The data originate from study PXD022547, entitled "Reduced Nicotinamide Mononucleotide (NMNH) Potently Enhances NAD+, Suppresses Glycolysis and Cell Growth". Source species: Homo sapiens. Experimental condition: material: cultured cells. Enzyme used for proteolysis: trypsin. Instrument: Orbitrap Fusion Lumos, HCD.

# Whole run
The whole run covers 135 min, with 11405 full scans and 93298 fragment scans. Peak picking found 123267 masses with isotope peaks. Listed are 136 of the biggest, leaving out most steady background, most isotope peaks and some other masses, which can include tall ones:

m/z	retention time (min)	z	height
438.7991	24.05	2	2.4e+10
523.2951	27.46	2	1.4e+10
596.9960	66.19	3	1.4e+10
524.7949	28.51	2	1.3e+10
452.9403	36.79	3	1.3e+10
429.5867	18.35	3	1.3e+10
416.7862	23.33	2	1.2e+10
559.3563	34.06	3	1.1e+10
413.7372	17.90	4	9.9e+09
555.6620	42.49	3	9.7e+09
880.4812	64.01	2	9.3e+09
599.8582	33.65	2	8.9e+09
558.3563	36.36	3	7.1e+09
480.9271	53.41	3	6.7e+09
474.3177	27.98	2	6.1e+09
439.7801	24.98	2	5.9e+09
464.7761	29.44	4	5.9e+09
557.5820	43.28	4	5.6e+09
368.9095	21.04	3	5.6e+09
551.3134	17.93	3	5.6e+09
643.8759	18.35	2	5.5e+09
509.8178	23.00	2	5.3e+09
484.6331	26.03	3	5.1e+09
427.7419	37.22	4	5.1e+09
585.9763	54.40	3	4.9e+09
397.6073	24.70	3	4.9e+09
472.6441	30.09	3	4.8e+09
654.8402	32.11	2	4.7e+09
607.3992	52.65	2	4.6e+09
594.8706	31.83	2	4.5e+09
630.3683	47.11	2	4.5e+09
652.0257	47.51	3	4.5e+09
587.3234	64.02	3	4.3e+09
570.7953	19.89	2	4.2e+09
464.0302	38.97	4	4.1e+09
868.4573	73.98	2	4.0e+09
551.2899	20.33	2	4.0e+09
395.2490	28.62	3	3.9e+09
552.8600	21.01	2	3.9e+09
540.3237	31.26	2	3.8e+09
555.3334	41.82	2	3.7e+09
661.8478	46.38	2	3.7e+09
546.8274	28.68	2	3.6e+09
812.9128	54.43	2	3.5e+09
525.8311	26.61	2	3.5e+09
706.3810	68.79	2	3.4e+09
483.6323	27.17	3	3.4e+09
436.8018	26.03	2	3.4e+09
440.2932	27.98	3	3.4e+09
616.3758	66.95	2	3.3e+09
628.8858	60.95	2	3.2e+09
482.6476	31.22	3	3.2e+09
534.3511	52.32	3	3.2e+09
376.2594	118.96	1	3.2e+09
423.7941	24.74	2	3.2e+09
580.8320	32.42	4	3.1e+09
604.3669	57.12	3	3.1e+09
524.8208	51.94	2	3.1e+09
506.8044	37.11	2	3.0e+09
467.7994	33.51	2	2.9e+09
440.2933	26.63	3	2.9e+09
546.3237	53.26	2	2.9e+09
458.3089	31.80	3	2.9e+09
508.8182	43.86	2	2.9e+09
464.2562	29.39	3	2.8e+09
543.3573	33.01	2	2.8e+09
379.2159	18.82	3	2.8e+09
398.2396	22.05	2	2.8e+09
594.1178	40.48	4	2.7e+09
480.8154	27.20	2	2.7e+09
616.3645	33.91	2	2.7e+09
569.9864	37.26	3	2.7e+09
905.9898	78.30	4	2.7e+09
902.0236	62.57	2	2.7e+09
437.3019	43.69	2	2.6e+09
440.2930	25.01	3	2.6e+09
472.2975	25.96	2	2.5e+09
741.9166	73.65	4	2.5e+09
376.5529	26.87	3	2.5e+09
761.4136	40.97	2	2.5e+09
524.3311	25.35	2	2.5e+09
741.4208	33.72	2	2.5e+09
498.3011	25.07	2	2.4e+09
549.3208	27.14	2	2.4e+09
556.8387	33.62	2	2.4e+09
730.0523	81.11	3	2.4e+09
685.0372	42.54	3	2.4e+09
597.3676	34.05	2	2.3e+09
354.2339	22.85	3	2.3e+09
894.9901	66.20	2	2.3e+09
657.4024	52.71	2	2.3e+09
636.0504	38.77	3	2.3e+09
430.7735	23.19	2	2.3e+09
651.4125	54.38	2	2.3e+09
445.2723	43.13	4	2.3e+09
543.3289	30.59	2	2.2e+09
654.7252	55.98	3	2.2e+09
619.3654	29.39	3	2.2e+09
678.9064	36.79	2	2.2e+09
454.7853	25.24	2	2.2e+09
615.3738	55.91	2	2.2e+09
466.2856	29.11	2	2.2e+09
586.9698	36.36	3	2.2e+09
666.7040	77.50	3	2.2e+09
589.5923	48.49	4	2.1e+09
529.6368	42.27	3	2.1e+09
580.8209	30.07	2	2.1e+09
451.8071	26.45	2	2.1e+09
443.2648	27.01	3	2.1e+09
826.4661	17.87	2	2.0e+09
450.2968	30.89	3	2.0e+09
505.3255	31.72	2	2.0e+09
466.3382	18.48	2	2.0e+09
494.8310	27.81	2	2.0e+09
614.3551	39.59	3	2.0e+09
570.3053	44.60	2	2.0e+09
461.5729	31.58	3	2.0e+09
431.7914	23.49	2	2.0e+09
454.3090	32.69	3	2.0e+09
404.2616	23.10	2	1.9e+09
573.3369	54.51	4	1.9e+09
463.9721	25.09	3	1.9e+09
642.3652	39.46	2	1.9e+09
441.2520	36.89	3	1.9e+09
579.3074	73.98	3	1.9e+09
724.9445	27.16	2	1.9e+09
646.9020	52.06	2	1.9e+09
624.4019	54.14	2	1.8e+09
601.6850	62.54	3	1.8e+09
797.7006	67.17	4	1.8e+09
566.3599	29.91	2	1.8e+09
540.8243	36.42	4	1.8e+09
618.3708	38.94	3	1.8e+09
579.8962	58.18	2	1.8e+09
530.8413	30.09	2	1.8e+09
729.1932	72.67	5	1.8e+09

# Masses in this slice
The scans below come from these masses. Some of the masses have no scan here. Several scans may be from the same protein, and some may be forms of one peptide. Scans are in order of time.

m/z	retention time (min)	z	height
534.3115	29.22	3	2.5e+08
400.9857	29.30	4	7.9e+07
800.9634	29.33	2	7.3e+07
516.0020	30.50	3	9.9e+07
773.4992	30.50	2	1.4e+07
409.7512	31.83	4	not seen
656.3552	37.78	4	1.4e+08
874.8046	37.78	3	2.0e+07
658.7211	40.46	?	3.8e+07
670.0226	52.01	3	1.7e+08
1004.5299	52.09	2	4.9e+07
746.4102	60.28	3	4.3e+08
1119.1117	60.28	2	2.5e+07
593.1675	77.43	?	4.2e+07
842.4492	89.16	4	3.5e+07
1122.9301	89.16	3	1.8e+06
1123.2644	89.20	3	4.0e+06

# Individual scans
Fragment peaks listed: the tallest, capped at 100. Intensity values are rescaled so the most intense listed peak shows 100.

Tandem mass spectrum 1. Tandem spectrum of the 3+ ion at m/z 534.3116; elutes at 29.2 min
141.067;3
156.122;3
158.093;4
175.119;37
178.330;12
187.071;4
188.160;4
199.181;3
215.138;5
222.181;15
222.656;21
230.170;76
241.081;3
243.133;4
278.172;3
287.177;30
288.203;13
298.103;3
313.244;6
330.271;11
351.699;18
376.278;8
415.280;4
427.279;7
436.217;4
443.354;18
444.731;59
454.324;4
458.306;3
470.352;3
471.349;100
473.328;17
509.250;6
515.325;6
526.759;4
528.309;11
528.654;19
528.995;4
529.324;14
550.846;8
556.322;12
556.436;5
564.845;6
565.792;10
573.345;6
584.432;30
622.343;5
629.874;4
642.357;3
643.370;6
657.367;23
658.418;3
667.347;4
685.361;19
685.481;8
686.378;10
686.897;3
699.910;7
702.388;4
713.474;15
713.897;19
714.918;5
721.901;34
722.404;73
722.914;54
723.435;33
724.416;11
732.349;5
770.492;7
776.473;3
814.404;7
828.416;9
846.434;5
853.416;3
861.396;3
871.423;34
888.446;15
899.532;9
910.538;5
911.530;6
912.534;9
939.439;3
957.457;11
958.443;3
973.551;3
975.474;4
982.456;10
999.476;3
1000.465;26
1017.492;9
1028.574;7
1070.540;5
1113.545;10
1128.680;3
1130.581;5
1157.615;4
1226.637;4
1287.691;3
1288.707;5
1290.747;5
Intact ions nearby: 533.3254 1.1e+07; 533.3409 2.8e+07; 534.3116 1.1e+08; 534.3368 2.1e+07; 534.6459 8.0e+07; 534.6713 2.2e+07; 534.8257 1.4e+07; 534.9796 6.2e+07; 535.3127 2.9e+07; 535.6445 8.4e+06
Top candidate: (tmt)-KLLEGEEERLR (prob. 98%)
From: Prelamin-A/C (LMNA, P02545)
Fragment assignments:
b2 471.349
cleaved tag 230.170
y7++ 444.731
y1 175.119
y7-NH3 871.423
b3 584.432
y4++ 287.177
y8-NH3 1000.465
b9++ 657.367
y3++ 222.656
y5-NH3 685.361
y5++ 351.699
a2 443.354
y7 888.446
b4 713.474
y2 288.203
y4-NH3 556.322
a1 330.271
p-H2O+++ 528.309
y9++ 565.792
y9-NH3 1113.545
b6 899.532
y8 1017.492
a4 685.481
b5 770.492
b7 1028.574
y3-NH3 427.279
y6-NH3 814.404
y8++ 509.250
y4 573.345
internal-LE-CO 215.138
y10++ 622.343
y9 1130.581
a3 556.436
internal-LE 243.133
y10-NH3 1226.637
b8 1157.615
y1-NH3 158.093
internal-EG 187.071
y5 702.388
b2-NH3 454.324
y7-NH3++ 436.217
y4-H2O++ 278.172
y8-H2O 999.476

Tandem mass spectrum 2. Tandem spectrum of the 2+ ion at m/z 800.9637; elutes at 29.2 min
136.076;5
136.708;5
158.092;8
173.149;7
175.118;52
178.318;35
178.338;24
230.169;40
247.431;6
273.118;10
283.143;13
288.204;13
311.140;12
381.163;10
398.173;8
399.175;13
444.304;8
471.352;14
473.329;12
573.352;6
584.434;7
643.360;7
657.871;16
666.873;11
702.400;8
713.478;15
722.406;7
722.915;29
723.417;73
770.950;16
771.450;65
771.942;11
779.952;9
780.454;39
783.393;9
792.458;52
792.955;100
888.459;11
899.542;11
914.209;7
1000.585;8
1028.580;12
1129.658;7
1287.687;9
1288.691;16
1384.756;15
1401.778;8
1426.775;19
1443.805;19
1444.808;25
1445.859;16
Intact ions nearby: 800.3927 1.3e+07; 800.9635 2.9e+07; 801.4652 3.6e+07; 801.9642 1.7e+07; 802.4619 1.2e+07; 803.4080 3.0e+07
Same neutral mass as scan 1, in a different charge state and at about the same time. A modification may sit on another residue here, which would move the fragments between the two sites. The peaks in common include scan 1's b4, b6, b7, y1, y2, y4, y5 and y7.
Top candidate: K(tmt)LLEGEEERLR (prob. 90%); else (tmt)-KLLEGEEERLR (prob. 5%)
From: Prelamin-A/C (LMNA, P02545)
Fragment assignments (best match):
y1 175.118
p-NH3++ 792.458
cleaved tag 230.169
b4 713.478
b2 471.352
y2 288.204
b7 1028.580
y7 888.459
b6 899.542
y5 702.400
a7 1000.585
y1-NH3 158.092
y3 444.304
b3 584.434
y4 573.352

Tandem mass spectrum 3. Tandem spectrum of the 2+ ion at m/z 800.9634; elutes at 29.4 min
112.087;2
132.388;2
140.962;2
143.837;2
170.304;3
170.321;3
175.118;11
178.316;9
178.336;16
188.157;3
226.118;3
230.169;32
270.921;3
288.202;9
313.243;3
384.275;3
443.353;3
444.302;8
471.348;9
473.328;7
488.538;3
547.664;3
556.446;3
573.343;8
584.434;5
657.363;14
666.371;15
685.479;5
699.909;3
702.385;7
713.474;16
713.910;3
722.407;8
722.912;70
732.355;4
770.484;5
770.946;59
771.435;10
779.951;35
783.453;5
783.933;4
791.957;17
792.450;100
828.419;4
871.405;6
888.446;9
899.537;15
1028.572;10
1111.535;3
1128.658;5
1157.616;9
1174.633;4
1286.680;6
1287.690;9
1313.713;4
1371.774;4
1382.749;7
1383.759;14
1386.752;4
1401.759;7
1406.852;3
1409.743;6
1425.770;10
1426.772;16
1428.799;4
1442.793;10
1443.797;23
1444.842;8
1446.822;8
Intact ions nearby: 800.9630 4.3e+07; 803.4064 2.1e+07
The same precursor as scan 2 and at about the same time. Shared peaks include scan 2's b6, b7, y1, y2, y3, y4, y5 and y7.
Top candidate: K(tmt)LLEGEEERLR (prob. 90%); else (tmt)-KLLEGEEERLR (prob. 5%)
From: Prelamin-A/C (LMNA, P02545)
Fragment assignments (best match):
p-NH3++ 792.450
cleaved tag 230.169
p-H2O++ 791.957
b4 713.474
b6 899.537
b9++ 657.363
y1 175.118
b7 1028.572
b2 471.348
y7 888.446
b8 1157.616
y2 288.202
y4 573.343
y3 444.302
y5 702.385
b3 584.434
a4 685.479
b5 770.484
b9 1313.713
b10++ 713.910
a2 443.353
imm. R-NH3 112.087

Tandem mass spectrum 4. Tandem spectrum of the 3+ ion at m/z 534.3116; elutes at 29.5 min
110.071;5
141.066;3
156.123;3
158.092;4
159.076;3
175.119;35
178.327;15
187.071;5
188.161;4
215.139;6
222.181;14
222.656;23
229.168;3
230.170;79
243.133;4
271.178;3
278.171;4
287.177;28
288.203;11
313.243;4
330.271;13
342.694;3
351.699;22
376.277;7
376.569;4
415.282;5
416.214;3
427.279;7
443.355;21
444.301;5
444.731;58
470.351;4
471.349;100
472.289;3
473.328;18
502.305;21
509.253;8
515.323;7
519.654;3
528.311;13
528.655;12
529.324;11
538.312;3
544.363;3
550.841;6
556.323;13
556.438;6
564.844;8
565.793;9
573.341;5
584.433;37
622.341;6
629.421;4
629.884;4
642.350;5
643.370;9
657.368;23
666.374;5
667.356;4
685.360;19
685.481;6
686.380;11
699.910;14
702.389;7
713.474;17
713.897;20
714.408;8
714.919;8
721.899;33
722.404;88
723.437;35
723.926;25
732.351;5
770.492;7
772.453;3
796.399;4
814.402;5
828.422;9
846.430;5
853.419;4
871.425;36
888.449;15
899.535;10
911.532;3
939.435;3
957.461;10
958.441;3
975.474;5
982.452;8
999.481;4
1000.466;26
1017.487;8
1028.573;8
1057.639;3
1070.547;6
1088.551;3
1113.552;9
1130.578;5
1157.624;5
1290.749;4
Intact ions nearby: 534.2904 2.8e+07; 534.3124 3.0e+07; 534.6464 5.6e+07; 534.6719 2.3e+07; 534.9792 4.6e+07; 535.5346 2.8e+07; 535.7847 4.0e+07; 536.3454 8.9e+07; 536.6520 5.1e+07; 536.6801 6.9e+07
Same precursor as scan 1 and at about the same time. The peaks in common include that scan's y5++, y7, y7++, y8, y8++, y9, y9++ and y10++.
Top candidate: (tmt)-KLLEGEEERLR (prob. 95%)
From: Prelamin-A/C (LMNA, P02545)
Fragment assignments:
b2 471.349
cleaved tag 230.170
y7++ 444.731
b3 584.433
y7-NH3 871.425
y1 175.119
y4++ 287.177
y8-NH3 1000.466
b9++ 657.368
y3++ 222.656
y5++ 351.699
a2 443.355
b10++ 713.897
y5-NH3 685.360
b4 713.474
y7 888.449
a1 330.271
p-H2O+++ 528.311
y4-NH3 556.323
y2 288.203
b6 899.535
y9-NH3 1113.552
y9++ 565.793
y8 1017.487
b7 1028.573
y8++ 509.253
y3-NH3 427.279
y5 702.389
b5 770.492
y10++ 622.341
a3 556.438
internal-LE-CO 215.139
a4 685.481
y9 1130.578
b8 1157.624
y6-NH3 814.402
internal-EG 187.071
y3 444.301
y4 573.341
internal-LE 243.133
y8-H2O 999.481
y1-NH3 158.092
y4-H2O++ 278.171
y6++ 416.214
y2-NH3 271.178
internal-EG-CO 159.076
y5-H2O++ 342.694

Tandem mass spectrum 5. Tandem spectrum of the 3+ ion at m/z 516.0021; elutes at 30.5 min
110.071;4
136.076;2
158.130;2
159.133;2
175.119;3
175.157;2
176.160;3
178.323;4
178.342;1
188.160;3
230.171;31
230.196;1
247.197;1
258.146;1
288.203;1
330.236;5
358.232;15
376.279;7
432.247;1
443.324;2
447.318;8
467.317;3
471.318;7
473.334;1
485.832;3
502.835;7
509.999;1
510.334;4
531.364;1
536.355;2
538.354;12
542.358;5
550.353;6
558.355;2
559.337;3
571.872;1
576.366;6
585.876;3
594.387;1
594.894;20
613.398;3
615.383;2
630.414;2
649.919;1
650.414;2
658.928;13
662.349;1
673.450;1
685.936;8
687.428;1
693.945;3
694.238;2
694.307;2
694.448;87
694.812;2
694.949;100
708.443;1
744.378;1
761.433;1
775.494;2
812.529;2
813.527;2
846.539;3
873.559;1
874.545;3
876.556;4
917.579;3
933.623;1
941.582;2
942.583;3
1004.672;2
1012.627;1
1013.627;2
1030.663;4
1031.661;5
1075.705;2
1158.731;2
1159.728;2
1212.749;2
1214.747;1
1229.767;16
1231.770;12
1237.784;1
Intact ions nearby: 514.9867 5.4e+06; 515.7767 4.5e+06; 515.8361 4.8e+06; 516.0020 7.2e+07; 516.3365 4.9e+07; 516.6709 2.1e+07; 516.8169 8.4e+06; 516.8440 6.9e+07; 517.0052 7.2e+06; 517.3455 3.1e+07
Top candidate: (tmt)-QLAAK(tmt)EAK(tmt) (prob. 99%)
From: Prelamin-A/C (LMNA, P02545)
Fragment assignments:
cleaved tag 230.171
y7++ 594.894
b1 358.232
y6++ 538.354
y2 447.318
y1 376.279
y5++ 502.835
b2 471.318
b6++ 550.353
y3 576.366
a1 330.236
b3 542.358
p-NH3+++ 510.334
b4 613.398
b7++ 585.876
b5++ 485.832
y4++ 467.317
y3-NH3 559.337
y5 1004.672
a2 443.324
y6 1075.705
y3-H2O 558.355
p-H2O+++ 509.999
y4 933.623

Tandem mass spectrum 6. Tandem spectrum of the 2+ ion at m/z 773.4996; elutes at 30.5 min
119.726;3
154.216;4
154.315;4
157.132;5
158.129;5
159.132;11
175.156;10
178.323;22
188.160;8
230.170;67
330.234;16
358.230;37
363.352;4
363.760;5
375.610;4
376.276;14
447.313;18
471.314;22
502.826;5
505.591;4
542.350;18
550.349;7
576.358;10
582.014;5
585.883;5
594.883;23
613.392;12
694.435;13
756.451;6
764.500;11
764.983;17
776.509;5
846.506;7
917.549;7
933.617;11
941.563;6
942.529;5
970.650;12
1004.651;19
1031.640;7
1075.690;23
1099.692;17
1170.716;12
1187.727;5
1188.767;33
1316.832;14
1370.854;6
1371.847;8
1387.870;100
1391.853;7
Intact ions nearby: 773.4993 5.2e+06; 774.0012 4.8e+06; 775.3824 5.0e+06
Same neutral mass as scan 5, at another charge and at about the same time. Shared peaks include that scan's y1, y2, y3, y4, y5, y5++, y6 and y7++.
Top candidate: (tmt)-QLAAK(tmt)EAK(tmt) (prob. 99%)
From: Prelamin-A/C (LMNA, P02545)
Fragment assignments:
cleaved tag 230.170
b1 358.230
y7 1188.767
y7++ 594.883
y6 1075.690
b2 471.314
y5 1004.651
b3 542.350
y2 447.313
p-NH3++ 764.983
b6 1099.692
a1 330.234
y1 376.276
b7 1170.716
b4 613.392
b5 970.650
y4 933.617
p-H2O++ 764.500
y3 576.358
b6++ 550.349
y5++ 502.826
y7-H2O++ 585.883

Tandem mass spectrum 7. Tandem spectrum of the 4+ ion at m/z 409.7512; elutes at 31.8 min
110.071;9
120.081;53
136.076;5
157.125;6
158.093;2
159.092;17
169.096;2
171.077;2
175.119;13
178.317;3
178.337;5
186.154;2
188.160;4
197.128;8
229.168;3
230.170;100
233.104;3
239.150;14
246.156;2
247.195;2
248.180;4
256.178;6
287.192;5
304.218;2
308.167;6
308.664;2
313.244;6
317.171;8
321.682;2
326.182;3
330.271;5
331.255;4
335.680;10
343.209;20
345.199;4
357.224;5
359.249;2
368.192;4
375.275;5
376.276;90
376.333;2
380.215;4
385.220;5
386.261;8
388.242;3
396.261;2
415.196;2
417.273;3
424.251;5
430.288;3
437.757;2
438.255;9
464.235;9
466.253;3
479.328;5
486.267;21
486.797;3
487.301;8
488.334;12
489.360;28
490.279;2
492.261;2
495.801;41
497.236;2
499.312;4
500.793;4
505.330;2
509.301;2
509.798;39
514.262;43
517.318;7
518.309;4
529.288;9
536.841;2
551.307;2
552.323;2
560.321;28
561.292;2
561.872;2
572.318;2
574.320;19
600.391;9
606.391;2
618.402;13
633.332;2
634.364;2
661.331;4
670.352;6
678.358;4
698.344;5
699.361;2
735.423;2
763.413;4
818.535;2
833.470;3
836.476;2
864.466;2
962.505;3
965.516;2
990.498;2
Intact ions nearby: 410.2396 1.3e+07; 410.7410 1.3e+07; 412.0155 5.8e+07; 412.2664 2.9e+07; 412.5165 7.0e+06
Top candidate: VREEFK(tmt)ELK(tmt) (prob. 99%)
From: Prelamin-A/C (LMNA, P02545)
Fragment assignments:
cleaved tag 230.170
y1 376.276
b2-NH3++ 120.081
b4 514.262
b6++ 509.798
y2 489.360
a4 486.267
b7++ 574.320
b2-NH3 239.150
y3 618.402
y4++ 488.334
y3-H2O 600.391
b2 256.178
b3 385.220
y4-H2O++ 479.328
a3 357.224
b6-H2O++ 500.793
b5 661.331
b3-NH3 368.192
y1-NH3 359.249
a5 633.332
internal-REE 415.196
b4-NH3 497.236
y5++ 561.872
internal-FK(tmt) 505.330

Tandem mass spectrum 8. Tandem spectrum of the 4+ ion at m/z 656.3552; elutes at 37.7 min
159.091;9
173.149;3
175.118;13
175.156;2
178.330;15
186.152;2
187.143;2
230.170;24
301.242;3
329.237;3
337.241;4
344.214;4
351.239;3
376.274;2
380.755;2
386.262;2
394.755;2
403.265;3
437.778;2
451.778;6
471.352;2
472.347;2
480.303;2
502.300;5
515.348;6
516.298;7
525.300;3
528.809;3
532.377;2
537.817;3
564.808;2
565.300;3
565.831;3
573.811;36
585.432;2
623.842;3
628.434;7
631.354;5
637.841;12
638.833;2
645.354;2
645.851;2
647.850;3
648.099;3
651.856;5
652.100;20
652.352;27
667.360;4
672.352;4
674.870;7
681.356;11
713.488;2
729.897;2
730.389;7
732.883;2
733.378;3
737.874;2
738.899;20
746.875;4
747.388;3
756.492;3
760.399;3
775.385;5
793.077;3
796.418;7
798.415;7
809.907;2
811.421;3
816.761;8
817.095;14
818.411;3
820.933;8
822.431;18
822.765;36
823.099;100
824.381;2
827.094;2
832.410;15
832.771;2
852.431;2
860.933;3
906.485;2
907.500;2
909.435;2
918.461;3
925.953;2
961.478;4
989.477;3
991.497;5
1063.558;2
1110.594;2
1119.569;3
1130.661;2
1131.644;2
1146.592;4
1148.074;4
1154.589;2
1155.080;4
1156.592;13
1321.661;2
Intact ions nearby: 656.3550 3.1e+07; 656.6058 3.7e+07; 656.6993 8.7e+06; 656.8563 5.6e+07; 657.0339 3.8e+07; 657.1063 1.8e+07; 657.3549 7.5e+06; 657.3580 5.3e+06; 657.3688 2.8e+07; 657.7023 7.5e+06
Top candidate: (tmt)-NK(tmt)SNEDQSMGNWQIK(tmt)R (prob. 99%)
From: Prelamin-A/C (LMNA, P02545)
Fragment assignments:
b6++ 573.811
p-NH3++++ 13C 652.352
cleaved tag 230.170
y10++ 738.899
p-NH3++++ 652.100
b11++ 832.410
b15+++ 13C 817.095
y1 175.118
b7++ 637.841
b8++ 681.356
imm. W 159.091
b15+++ 816.761
b5++ 516.298
y11++ 796.418
y10-NH3++ 730.389
y9++ 674.870
y3-NH3 628.434
y2-NH3 515.348
b4++ 451.778
p-H2O++++ 651.856
b10++ 775.385
y8++ 631.354
b8-H2O++ 672.352
b9++ 746.875
b1 344.214
y14++ 961.478
b13++ 989.477
b2++ 351.239
y7++ 565.831
y12++ 860.933
y4-NH3 756.492
b6-NH3++ 565.300
y6-NH3++ 528.809
y15+++ 760.399
y5++ 480.303
b9-H2O++ 737.874
y7 1130.661
b3++ 394.755
internal-IK(tmt) 471.352
b6-H2O++ 564.808
y10-H2O++ 729.897
y2 532.377
y12-NH3++ 852.431
y13-NH3++ 909.435

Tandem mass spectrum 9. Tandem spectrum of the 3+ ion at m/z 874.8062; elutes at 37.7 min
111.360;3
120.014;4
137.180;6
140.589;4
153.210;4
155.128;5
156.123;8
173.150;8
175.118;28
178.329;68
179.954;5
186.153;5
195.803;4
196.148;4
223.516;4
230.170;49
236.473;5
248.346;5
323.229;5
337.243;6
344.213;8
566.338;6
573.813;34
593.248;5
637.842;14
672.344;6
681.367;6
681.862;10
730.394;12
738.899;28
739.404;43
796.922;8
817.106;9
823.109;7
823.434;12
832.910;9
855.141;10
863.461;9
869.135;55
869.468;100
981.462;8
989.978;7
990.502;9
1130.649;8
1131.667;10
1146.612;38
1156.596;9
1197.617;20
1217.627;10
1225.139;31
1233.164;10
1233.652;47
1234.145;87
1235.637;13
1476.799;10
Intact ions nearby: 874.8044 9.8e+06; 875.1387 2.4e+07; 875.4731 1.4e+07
Same neutral mass as scan 8, in a different charge state and at about the same time. Shared peaks include that scan's b1, b6++, b7++, b8++, y1, y7 and y10++.
Top candidate: (tmt)-NK(tmt)SNEDQSMGNWQIK(tmt)R (prob. 90%)
From: Prelamin-A/C (LMNA, P02545)
Fragment assignments:
p-NH3+++ 13C 869.468
p-NH3+++ 869.135
cleaved tag 230.170
y10++ 13C 739.404
b6 1146.612
b6++ 573.813
y1 175.118
y10++ 738.899
b7++ 637.842
y10-NH3++ 730.394
y10 1476.799
y7 1130.649
b1 344.213
b8++ 681.367
b8-H2O++ 672.344
y3++ 323.229

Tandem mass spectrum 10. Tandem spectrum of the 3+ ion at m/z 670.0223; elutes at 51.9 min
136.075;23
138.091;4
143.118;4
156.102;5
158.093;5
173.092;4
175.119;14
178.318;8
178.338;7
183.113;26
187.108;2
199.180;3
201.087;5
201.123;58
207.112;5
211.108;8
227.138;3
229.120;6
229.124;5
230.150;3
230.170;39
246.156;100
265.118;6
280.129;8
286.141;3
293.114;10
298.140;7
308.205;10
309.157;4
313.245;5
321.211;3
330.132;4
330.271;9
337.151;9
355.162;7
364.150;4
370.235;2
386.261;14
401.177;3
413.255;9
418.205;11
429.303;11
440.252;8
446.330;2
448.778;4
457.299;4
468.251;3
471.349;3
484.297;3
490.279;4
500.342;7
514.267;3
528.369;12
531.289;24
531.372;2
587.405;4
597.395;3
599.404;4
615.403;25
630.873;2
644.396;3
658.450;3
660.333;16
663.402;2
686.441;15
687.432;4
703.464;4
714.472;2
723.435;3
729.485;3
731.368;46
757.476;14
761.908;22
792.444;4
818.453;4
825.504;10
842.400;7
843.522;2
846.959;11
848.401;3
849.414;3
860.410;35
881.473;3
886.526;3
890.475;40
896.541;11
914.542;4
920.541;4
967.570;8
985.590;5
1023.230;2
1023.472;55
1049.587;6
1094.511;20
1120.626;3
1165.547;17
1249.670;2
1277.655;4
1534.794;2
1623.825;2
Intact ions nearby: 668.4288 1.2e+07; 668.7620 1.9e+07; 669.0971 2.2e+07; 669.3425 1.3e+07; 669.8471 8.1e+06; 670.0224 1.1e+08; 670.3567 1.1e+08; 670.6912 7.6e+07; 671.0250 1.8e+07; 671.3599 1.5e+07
Top candidate: EVSGIK(tmt)AAYEAELGDAR (prob. 99%)
From: Prelamin-A/C (LMNA, P02545)
Fragment assignments:
y2 246.156
a2 201.123
y9 1023.472
y7 731.368
y15++ 890.475
cleaved tag 230.170
y8 860.410
internal-SGIK(tmt) 615.403
y5 531.289
imm. Y 136.075
y12++ 761.908
y10 1094.511
y11 1165.547
y6 660.333
y1 175.119
internal-GIK(tmt) 528.369
y14++ 846.959
internal-K(tmt)A 429.303
b7-H2O 896.541
y4 418.205
b6-H2O 825.504
internal-YE 293.114
b6-H2O++ 413.255
b2-H2O 211.108
b8-H2O 967.570
b4-H2O 355.162
internal-K(tmt)AA 500.342
b3-H2O 298.140
y8-H2O 842.400
internal-YE-CO 265.118
b2 229.120
y1-NH3 158.093
internal-EA 201.087
b8 985.590
internal-GIK(tmt)A 599.404
internal-AYE 364.150
b7 914.542
b7-H2O++ 448.778
y13++ 818.453
internal-EAE 330.132
internal-EA-CO 173.092
internal-IK(tmt) 471.349
b8-H2O++ 484.297
y15-H2O++ 881.473
y5-NH3 514.267
y4-NH3 401.177
b5-H2O 468.251
internal-LGD 286.141
internal-K(tmt)AAY 663.402
b6 843.522
internal-VS 187.108

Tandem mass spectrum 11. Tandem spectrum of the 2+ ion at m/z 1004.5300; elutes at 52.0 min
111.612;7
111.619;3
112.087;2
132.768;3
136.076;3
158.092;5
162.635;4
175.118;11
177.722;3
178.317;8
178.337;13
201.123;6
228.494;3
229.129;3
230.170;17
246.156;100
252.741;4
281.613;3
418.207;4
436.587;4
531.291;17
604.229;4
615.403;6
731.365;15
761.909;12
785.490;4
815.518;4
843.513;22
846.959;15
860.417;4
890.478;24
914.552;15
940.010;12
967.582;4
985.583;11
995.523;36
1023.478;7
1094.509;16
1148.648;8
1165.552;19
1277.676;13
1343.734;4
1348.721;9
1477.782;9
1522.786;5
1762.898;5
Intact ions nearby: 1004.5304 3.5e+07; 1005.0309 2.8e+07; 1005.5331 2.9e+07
The same neutral mass as scan 10, at another charge and at about the same time. Recurring here: that scan's y7, y8, y9, y10, y11, y12++, y14++ and y15++.
Top candidate: EVSGIK(tmt)AAYEAELGDAR (prob. 99%)
From: Prelamin-A/C (LMNA, P02545)
Fragment assignments:
y2 246.156
p-H2O++ 995.523
y15++ 890.478
b6 843.513
y11 1165.552
y5 531.291
cleaved tag 230.170
y10 1094.509
b7 914.552
y7 731.365
y14++ 846.959
b10 1277.676
y12++ 761.909
y16++ 940.010
b8 985.583
y1 175.118
b12 1477.782
b11 1348.721
b9 1148.648
y9 1023.478
internal-SGIK(tmt) 615.403
a2 201.123
b15 1762.898
y12 1522.786
y1-NH3 158.092
b8-H2O 967.582
y8 860.417
a6 815.518
y4 418.207
y2-NH3 229.129
imm. Y 136.076
imm. R-NH3 112.087

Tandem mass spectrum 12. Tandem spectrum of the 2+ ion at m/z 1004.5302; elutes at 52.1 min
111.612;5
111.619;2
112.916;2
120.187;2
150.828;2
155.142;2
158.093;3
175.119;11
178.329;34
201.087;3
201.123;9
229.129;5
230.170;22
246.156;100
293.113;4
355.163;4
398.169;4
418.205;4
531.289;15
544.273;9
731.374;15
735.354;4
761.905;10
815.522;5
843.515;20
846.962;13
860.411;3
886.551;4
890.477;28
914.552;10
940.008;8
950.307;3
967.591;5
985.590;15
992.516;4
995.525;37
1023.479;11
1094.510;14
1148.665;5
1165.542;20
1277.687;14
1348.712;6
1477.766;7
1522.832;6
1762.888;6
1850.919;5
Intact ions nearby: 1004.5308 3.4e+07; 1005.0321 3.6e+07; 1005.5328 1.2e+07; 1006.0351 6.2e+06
The same precursor as scan 11 and at about the same time. Shared peaks include that scan's y8, y9, y10, y11, y12++, y14++, y15++ and y16++.
Top candidate: EVSGIK(tmt)AAYEAELGDAR (prob. 99%)
From: Prelamin-A/C (LMNA, P02545)
Fragment assignments:
y2 246.156
p-H2O++ 995.525
y15++ 890.477
cleaved tag 230.170
b6 843.515
y11 1165.542
y7 731.374
y5 531.289
b8 985.590
y10 1094.510
b10 1277.687
y14++ 846.962
y1 175.119
y9 1023.479
y12++ 761.905
b7 914.552
a2 201.123
y16++ 940.008
b12 1477.766
b15 1762.888
y2-NH3 229.129
b8-H2O 967.591
b9 1148.665
a6 815.522
a7 886.551
y4 418.205
internal-YE 293.113
b4-H2O 355.163
y1-NH3 158.093
y8 860.411
internal-EA 201.087

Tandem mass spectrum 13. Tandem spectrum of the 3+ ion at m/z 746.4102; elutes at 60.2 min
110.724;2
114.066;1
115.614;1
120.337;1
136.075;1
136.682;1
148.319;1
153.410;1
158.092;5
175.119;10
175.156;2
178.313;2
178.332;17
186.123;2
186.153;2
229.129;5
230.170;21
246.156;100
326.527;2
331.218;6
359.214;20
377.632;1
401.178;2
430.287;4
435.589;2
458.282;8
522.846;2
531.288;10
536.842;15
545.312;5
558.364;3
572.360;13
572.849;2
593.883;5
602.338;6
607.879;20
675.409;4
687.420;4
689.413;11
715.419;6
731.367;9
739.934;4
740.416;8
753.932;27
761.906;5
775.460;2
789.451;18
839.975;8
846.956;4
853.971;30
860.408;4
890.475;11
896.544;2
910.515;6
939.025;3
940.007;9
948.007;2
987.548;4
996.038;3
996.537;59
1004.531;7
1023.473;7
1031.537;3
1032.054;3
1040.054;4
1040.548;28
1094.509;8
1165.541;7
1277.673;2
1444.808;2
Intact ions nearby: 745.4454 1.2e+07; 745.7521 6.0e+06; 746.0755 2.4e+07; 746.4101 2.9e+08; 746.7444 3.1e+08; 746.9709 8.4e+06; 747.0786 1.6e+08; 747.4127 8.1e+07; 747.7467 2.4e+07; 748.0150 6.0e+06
Relative to scan 12, the neutral mass is about 229.16 Da heavier. Shared peaks include scan 12's y8, y9, y10, y11, y12++, y14++, y15++ and y16++.
Top candidate: (tmt)-EVSGIK(tmt)AAYEAELGDAR (prob. 99%)
From: Prelamin-A/C (LMNA, P02545)
Fragment assignments:
y2 246.156
b15++ 996.537
b12++ 853.971
b10++ 753.932
cleaved tag 230.170
b1 359.214
b8++ 607.879
b11++ 789.451
b6++ 536.842
b7++ 572.360
b9++ 689.413
y15++ 890.475
y1 175.119
y5 531.288
y16++ 940.007
y7 731.367
y10 1094.509
b2 458.282
y9 1023.473
y11 1165.541
b13++ 910.515
b5 715.419
b4 602.338
a1 331.218
y1-NH3 158.092
y12++ 761.906
y2-NH3 229.129
b3 545.312
a5 687.420
a2 430.287
y8 860.408
y14++ 846.956
b14++ 939.025
b16++ 1032.054
y4-NH3 401.178
imm. Y 136.075

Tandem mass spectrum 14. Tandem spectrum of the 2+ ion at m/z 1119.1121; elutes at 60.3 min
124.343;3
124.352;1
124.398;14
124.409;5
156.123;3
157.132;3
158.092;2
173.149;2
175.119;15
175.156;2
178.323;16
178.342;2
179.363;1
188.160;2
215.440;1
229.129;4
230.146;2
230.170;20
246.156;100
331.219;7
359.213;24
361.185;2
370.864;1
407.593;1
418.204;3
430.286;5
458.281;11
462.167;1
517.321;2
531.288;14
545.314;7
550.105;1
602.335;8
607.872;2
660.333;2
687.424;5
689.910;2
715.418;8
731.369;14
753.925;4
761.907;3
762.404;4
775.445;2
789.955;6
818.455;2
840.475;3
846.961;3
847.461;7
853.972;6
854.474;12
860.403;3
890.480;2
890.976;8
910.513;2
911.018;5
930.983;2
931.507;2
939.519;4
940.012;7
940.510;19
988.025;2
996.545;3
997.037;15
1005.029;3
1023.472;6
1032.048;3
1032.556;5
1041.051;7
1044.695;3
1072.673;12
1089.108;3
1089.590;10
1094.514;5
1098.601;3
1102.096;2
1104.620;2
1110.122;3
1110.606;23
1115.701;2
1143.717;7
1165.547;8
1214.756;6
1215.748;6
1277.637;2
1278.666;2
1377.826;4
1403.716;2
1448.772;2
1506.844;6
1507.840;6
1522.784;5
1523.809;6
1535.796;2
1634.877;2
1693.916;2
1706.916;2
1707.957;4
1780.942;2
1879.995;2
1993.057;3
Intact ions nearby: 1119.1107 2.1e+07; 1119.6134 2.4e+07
The same neutral mass as scan 13, at another charge and at about the same time. The peaks in common include scan 13's y8, y9, y10, y11, y12++, y14++, y15++ and y16++.
Top candidate: (tmt)-EVSGIK(tmt)AAYEAELGDAR (prob. 99%)
From: Prelamin-A/C (LMNA, P02545)
Fragment assignments:
y2 246.156
b1 359.213
p-NH3++ 1110.606
cleaved tag 230.170
y1 175.119
y5 531.288
y7 731.369
b6 1072.673
b12++ 13C 854.474
b2 458.281
y11 1165.547
b4 602.335
b5 715.418
y16++ 940.012
b3 545.314
b7 1143.717
a1 331.219
y9 1023.472
b12++ 853.972
b10 13C 1507.840
b8 1214.756
b10 1506.844
y12 1522.784
b16++ 13C 1032.556
a2 430.286
y10 1094.514
a5 687.424
b10++ 753.925
b9 1377.826
y2-NH3 229.129
y12++ 13C 762.404
b16++ 1032.048
b15++ 996.545
y14++ 846.961
y12++ 761.907
y4 418.204
p-H2O++ 1110.122
y8 860.403
y13++ 818.455
b12 1706.916
y15++ 890.480
b15-NH3++ 988.025
y1-NH3 158.092
y6 660.333
b13++ 910.513
b8++ 607.872
y16-NH3++ 931.507
y3 361.185
a3 517.321

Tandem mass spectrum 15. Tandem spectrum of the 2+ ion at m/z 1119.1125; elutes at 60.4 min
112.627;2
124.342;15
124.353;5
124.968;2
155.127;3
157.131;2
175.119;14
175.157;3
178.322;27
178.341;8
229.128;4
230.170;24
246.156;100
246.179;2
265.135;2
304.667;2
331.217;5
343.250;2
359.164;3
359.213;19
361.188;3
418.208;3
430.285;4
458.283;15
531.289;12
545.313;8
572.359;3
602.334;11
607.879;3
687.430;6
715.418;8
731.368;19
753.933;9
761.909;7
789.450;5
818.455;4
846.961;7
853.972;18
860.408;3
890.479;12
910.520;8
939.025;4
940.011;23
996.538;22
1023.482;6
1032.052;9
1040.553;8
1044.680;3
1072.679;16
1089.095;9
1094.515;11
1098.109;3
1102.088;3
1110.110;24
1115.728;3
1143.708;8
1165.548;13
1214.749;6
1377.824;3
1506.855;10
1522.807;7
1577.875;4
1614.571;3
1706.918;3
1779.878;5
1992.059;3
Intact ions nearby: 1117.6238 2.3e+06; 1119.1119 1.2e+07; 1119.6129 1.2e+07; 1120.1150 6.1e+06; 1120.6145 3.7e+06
Same precursor as scan 14 and at about the same time. Shared peaks include that scan's y10, y11, y12, y12++, y13++, y14++, y15++ and y16++.
Top candidate: (tmt)-EVSGIK(tmt)AAYEAELGDAR (prob. 99%)
From: Prelamin-A/C (LMNA, P02545)
Fragment assignments:
y2 246.156
p-H2O++ 1110.110
cleaved tag 230.170
y16++ 940.011
b15++ 996.538
b1 359.213
y7 731.368
b12++ 853.972
b6 1072.679
b2 458.283
y1 175.119
y11 1165.548
y5 531.289
y15++ 890.479
y10 1094.515
b4 602.334
b10 1506.855
b16++ 1032.052
b10++ 753.933
b13++ 910.520
b3 545.313
b7 1143.708
b5 715.418
y14++ 846.961
y12++ 761.909
y12 1522.807
y9 1023.482
b8 1214.749
a1 331.217
b11++ 789.450
a2 430.285
b14++ 939.025
y2-NH3 229.128
b11 1577.875
y13++ 818.455
a6 1044.680
b9 1377.824
b12 1706.918
y4 418.208
y8 860.408
b15 1992.059
b8++ 607.879
y3 361.188

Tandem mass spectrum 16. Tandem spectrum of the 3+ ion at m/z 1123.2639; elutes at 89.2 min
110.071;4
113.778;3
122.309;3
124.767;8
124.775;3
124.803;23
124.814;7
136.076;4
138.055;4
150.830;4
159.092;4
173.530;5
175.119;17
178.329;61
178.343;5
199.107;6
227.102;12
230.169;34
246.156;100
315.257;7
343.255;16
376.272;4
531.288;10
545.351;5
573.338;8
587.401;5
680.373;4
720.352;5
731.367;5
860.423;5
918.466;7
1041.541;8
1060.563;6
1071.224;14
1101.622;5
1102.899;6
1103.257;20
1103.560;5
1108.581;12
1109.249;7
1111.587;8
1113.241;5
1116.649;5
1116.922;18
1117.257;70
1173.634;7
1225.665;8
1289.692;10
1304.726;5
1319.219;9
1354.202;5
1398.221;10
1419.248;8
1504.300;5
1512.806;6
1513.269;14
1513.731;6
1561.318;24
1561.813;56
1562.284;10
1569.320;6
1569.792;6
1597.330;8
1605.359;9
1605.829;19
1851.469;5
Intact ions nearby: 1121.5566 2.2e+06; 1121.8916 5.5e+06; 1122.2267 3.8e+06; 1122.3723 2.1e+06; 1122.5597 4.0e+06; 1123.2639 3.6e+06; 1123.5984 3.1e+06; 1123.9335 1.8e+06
Top candidate: (tmt)-ITESEEVVSREVSGIK(tmt)AAYEAELGDAR via the M+1 peak (prob. 90%)
From: Prelamin-A/C (LMNA, P02545)
Fragment assignments:
y2 246.156
p-NH3+++ 1117.257
b25++ 13C 1561.813
cleaved tag 230.169
b25++ 1561.318
p-H2O+++ 1116.922
y1 175.119
b1 343.255
y5 531.288
y22++ 1289.692
b3 573.338
b6 918.466
a1 315.257
y23++ 1354.202
y7 731.367
a3 545.351
b16++ 1101.622
y8 860.423
imm. Y 136.076
b10++ 680.373

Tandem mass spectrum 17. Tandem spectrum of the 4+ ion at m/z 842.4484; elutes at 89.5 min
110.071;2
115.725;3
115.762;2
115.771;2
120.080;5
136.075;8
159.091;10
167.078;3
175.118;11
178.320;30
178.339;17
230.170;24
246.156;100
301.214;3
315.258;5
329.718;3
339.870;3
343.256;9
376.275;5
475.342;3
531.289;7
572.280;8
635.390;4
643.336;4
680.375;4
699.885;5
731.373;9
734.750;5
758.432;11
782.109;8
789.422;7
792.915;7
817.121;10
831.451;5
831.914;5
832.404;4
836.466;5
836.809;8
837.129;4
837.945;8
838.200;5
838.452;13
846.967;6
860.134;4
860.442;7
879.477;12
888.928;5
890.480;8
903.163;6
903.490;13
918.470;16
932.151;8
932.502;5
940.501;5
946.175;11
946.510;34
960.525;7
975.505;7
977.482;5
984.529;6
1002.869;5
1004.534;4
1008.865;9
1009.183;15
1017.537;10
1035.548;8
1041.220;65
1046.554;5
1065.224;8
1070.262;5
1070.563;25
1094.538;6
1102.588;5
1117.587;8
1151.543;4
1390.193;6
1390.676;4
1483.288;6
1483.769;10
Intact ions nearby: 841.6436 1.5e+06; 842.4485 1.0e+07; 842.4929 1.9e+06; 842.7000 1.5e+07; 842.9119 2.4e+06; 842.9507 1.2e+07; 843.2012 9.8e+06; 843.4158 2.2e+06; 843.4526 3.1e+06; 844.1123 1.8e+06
Against scan 15, the neutral mass is about 1129.55 Da heavier. Recurring here: scan 15's y1, y2, y5, y7, y14++ and y15++.
Top candidate: (tmt)-ITESEEVVSREVSGIK(tmt)AAYEAELGDAR (prob. 99%)
From: Prelamin-A/C (LMNA, P02545)
Fragment assignments:
y2 246.156
b25+++ 1041.220
b22+++ 13C 946.510
cleaved tag 230.170
b6 918.470
y14-NH3++ 838.452
b21+++ 13C 903.490
b20+++ 879.477
b17+++ 758.432
b22+++ 946.175
y1 175.118
y21+++ 817.121
b7 1017.537
y7 731.373
b1 343.256
y26+++ 1008.865
b18+++ 782.109
y19-NH3++ 1117.587
y15++ 890.480
b13++ 837.945
y24+++ 932.151
imm. Y 136.075
y5 531.289
b5 789.422
y14++ 846.967
b21+++ 903.163
p-NH3++++ 838.200
b16+++ 734.750
a1 315.258
b24+++ 1002.869
b19+++ 836.466
y22+++ 860.134
y17++ 1004.534
b10++ 680.375

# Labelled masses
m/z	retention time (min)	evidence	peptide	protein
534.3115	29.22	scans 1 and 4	(tmt)-KLLEGEEERLR	LMNA
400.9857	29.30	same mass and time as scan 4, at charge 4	(tmt)-KLLEGEEERLR	LMNA
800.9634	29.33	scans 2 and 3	K(tmt)LLEGEEERLR (site uncertain)	LMNA
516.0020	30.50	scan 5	(tmt)-QLAAK(tmt)EAK(tmt)	LMNA
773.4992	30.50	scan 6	(tmt)-QLAAK(tmt)EAK(tmt)	LMNA
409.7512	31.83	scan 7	VREEFK(tmt)ELK(tmt)	LMNA
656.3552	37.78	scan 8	(tmt)-NK(tmt)SNEDQSMGNWQIK(tmt)R	LMNA
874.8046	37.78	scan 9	(tmt)-NK(tmt)SNEDQSMGNWQIK(tmt)R	LMNA
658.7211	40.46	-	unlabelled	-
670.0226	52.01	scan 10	EVSGIK(tmt)AAYEAELGDAR	LMNA
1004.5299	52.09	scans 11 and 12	EVSGIK(tmt)AAYEAELGDAR	LMNA
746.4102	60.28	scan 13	(tmt)-EVSGIK(tmt)AAYEAELGDAR	LMNA
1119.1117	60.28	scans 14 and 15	(tmt)-EVSGIK(tmt)AAYEAELGDAR	LMNA
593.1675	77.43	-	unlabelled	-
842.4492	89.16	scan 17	(tmt)-ITESEEVVSREVSGIK(tmt)AAYEAELGDAR	LMNA
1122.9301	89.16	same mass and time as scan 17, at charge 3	(tmt)-ITESEEVVSREVSGIK(tmt)AAYEAELGDAR	LMNA
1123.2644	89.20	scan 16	(tmt)-ITESEEVVSREVSGIK(tmt)AAYEAELGDAR via the M+1 peak	LMNA

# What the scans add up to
- Scans 1, 2, 3, 4, 5, 6, 7, 8, 9, 10, 11, 12, 13, 14, 15, 16 and 17: 6 peptides of Prelamin-A/C (LMNA, P02545). These scans cover residues 63-89, 109-117, 312-319, 378-388 and 456-471 of its 664 residues.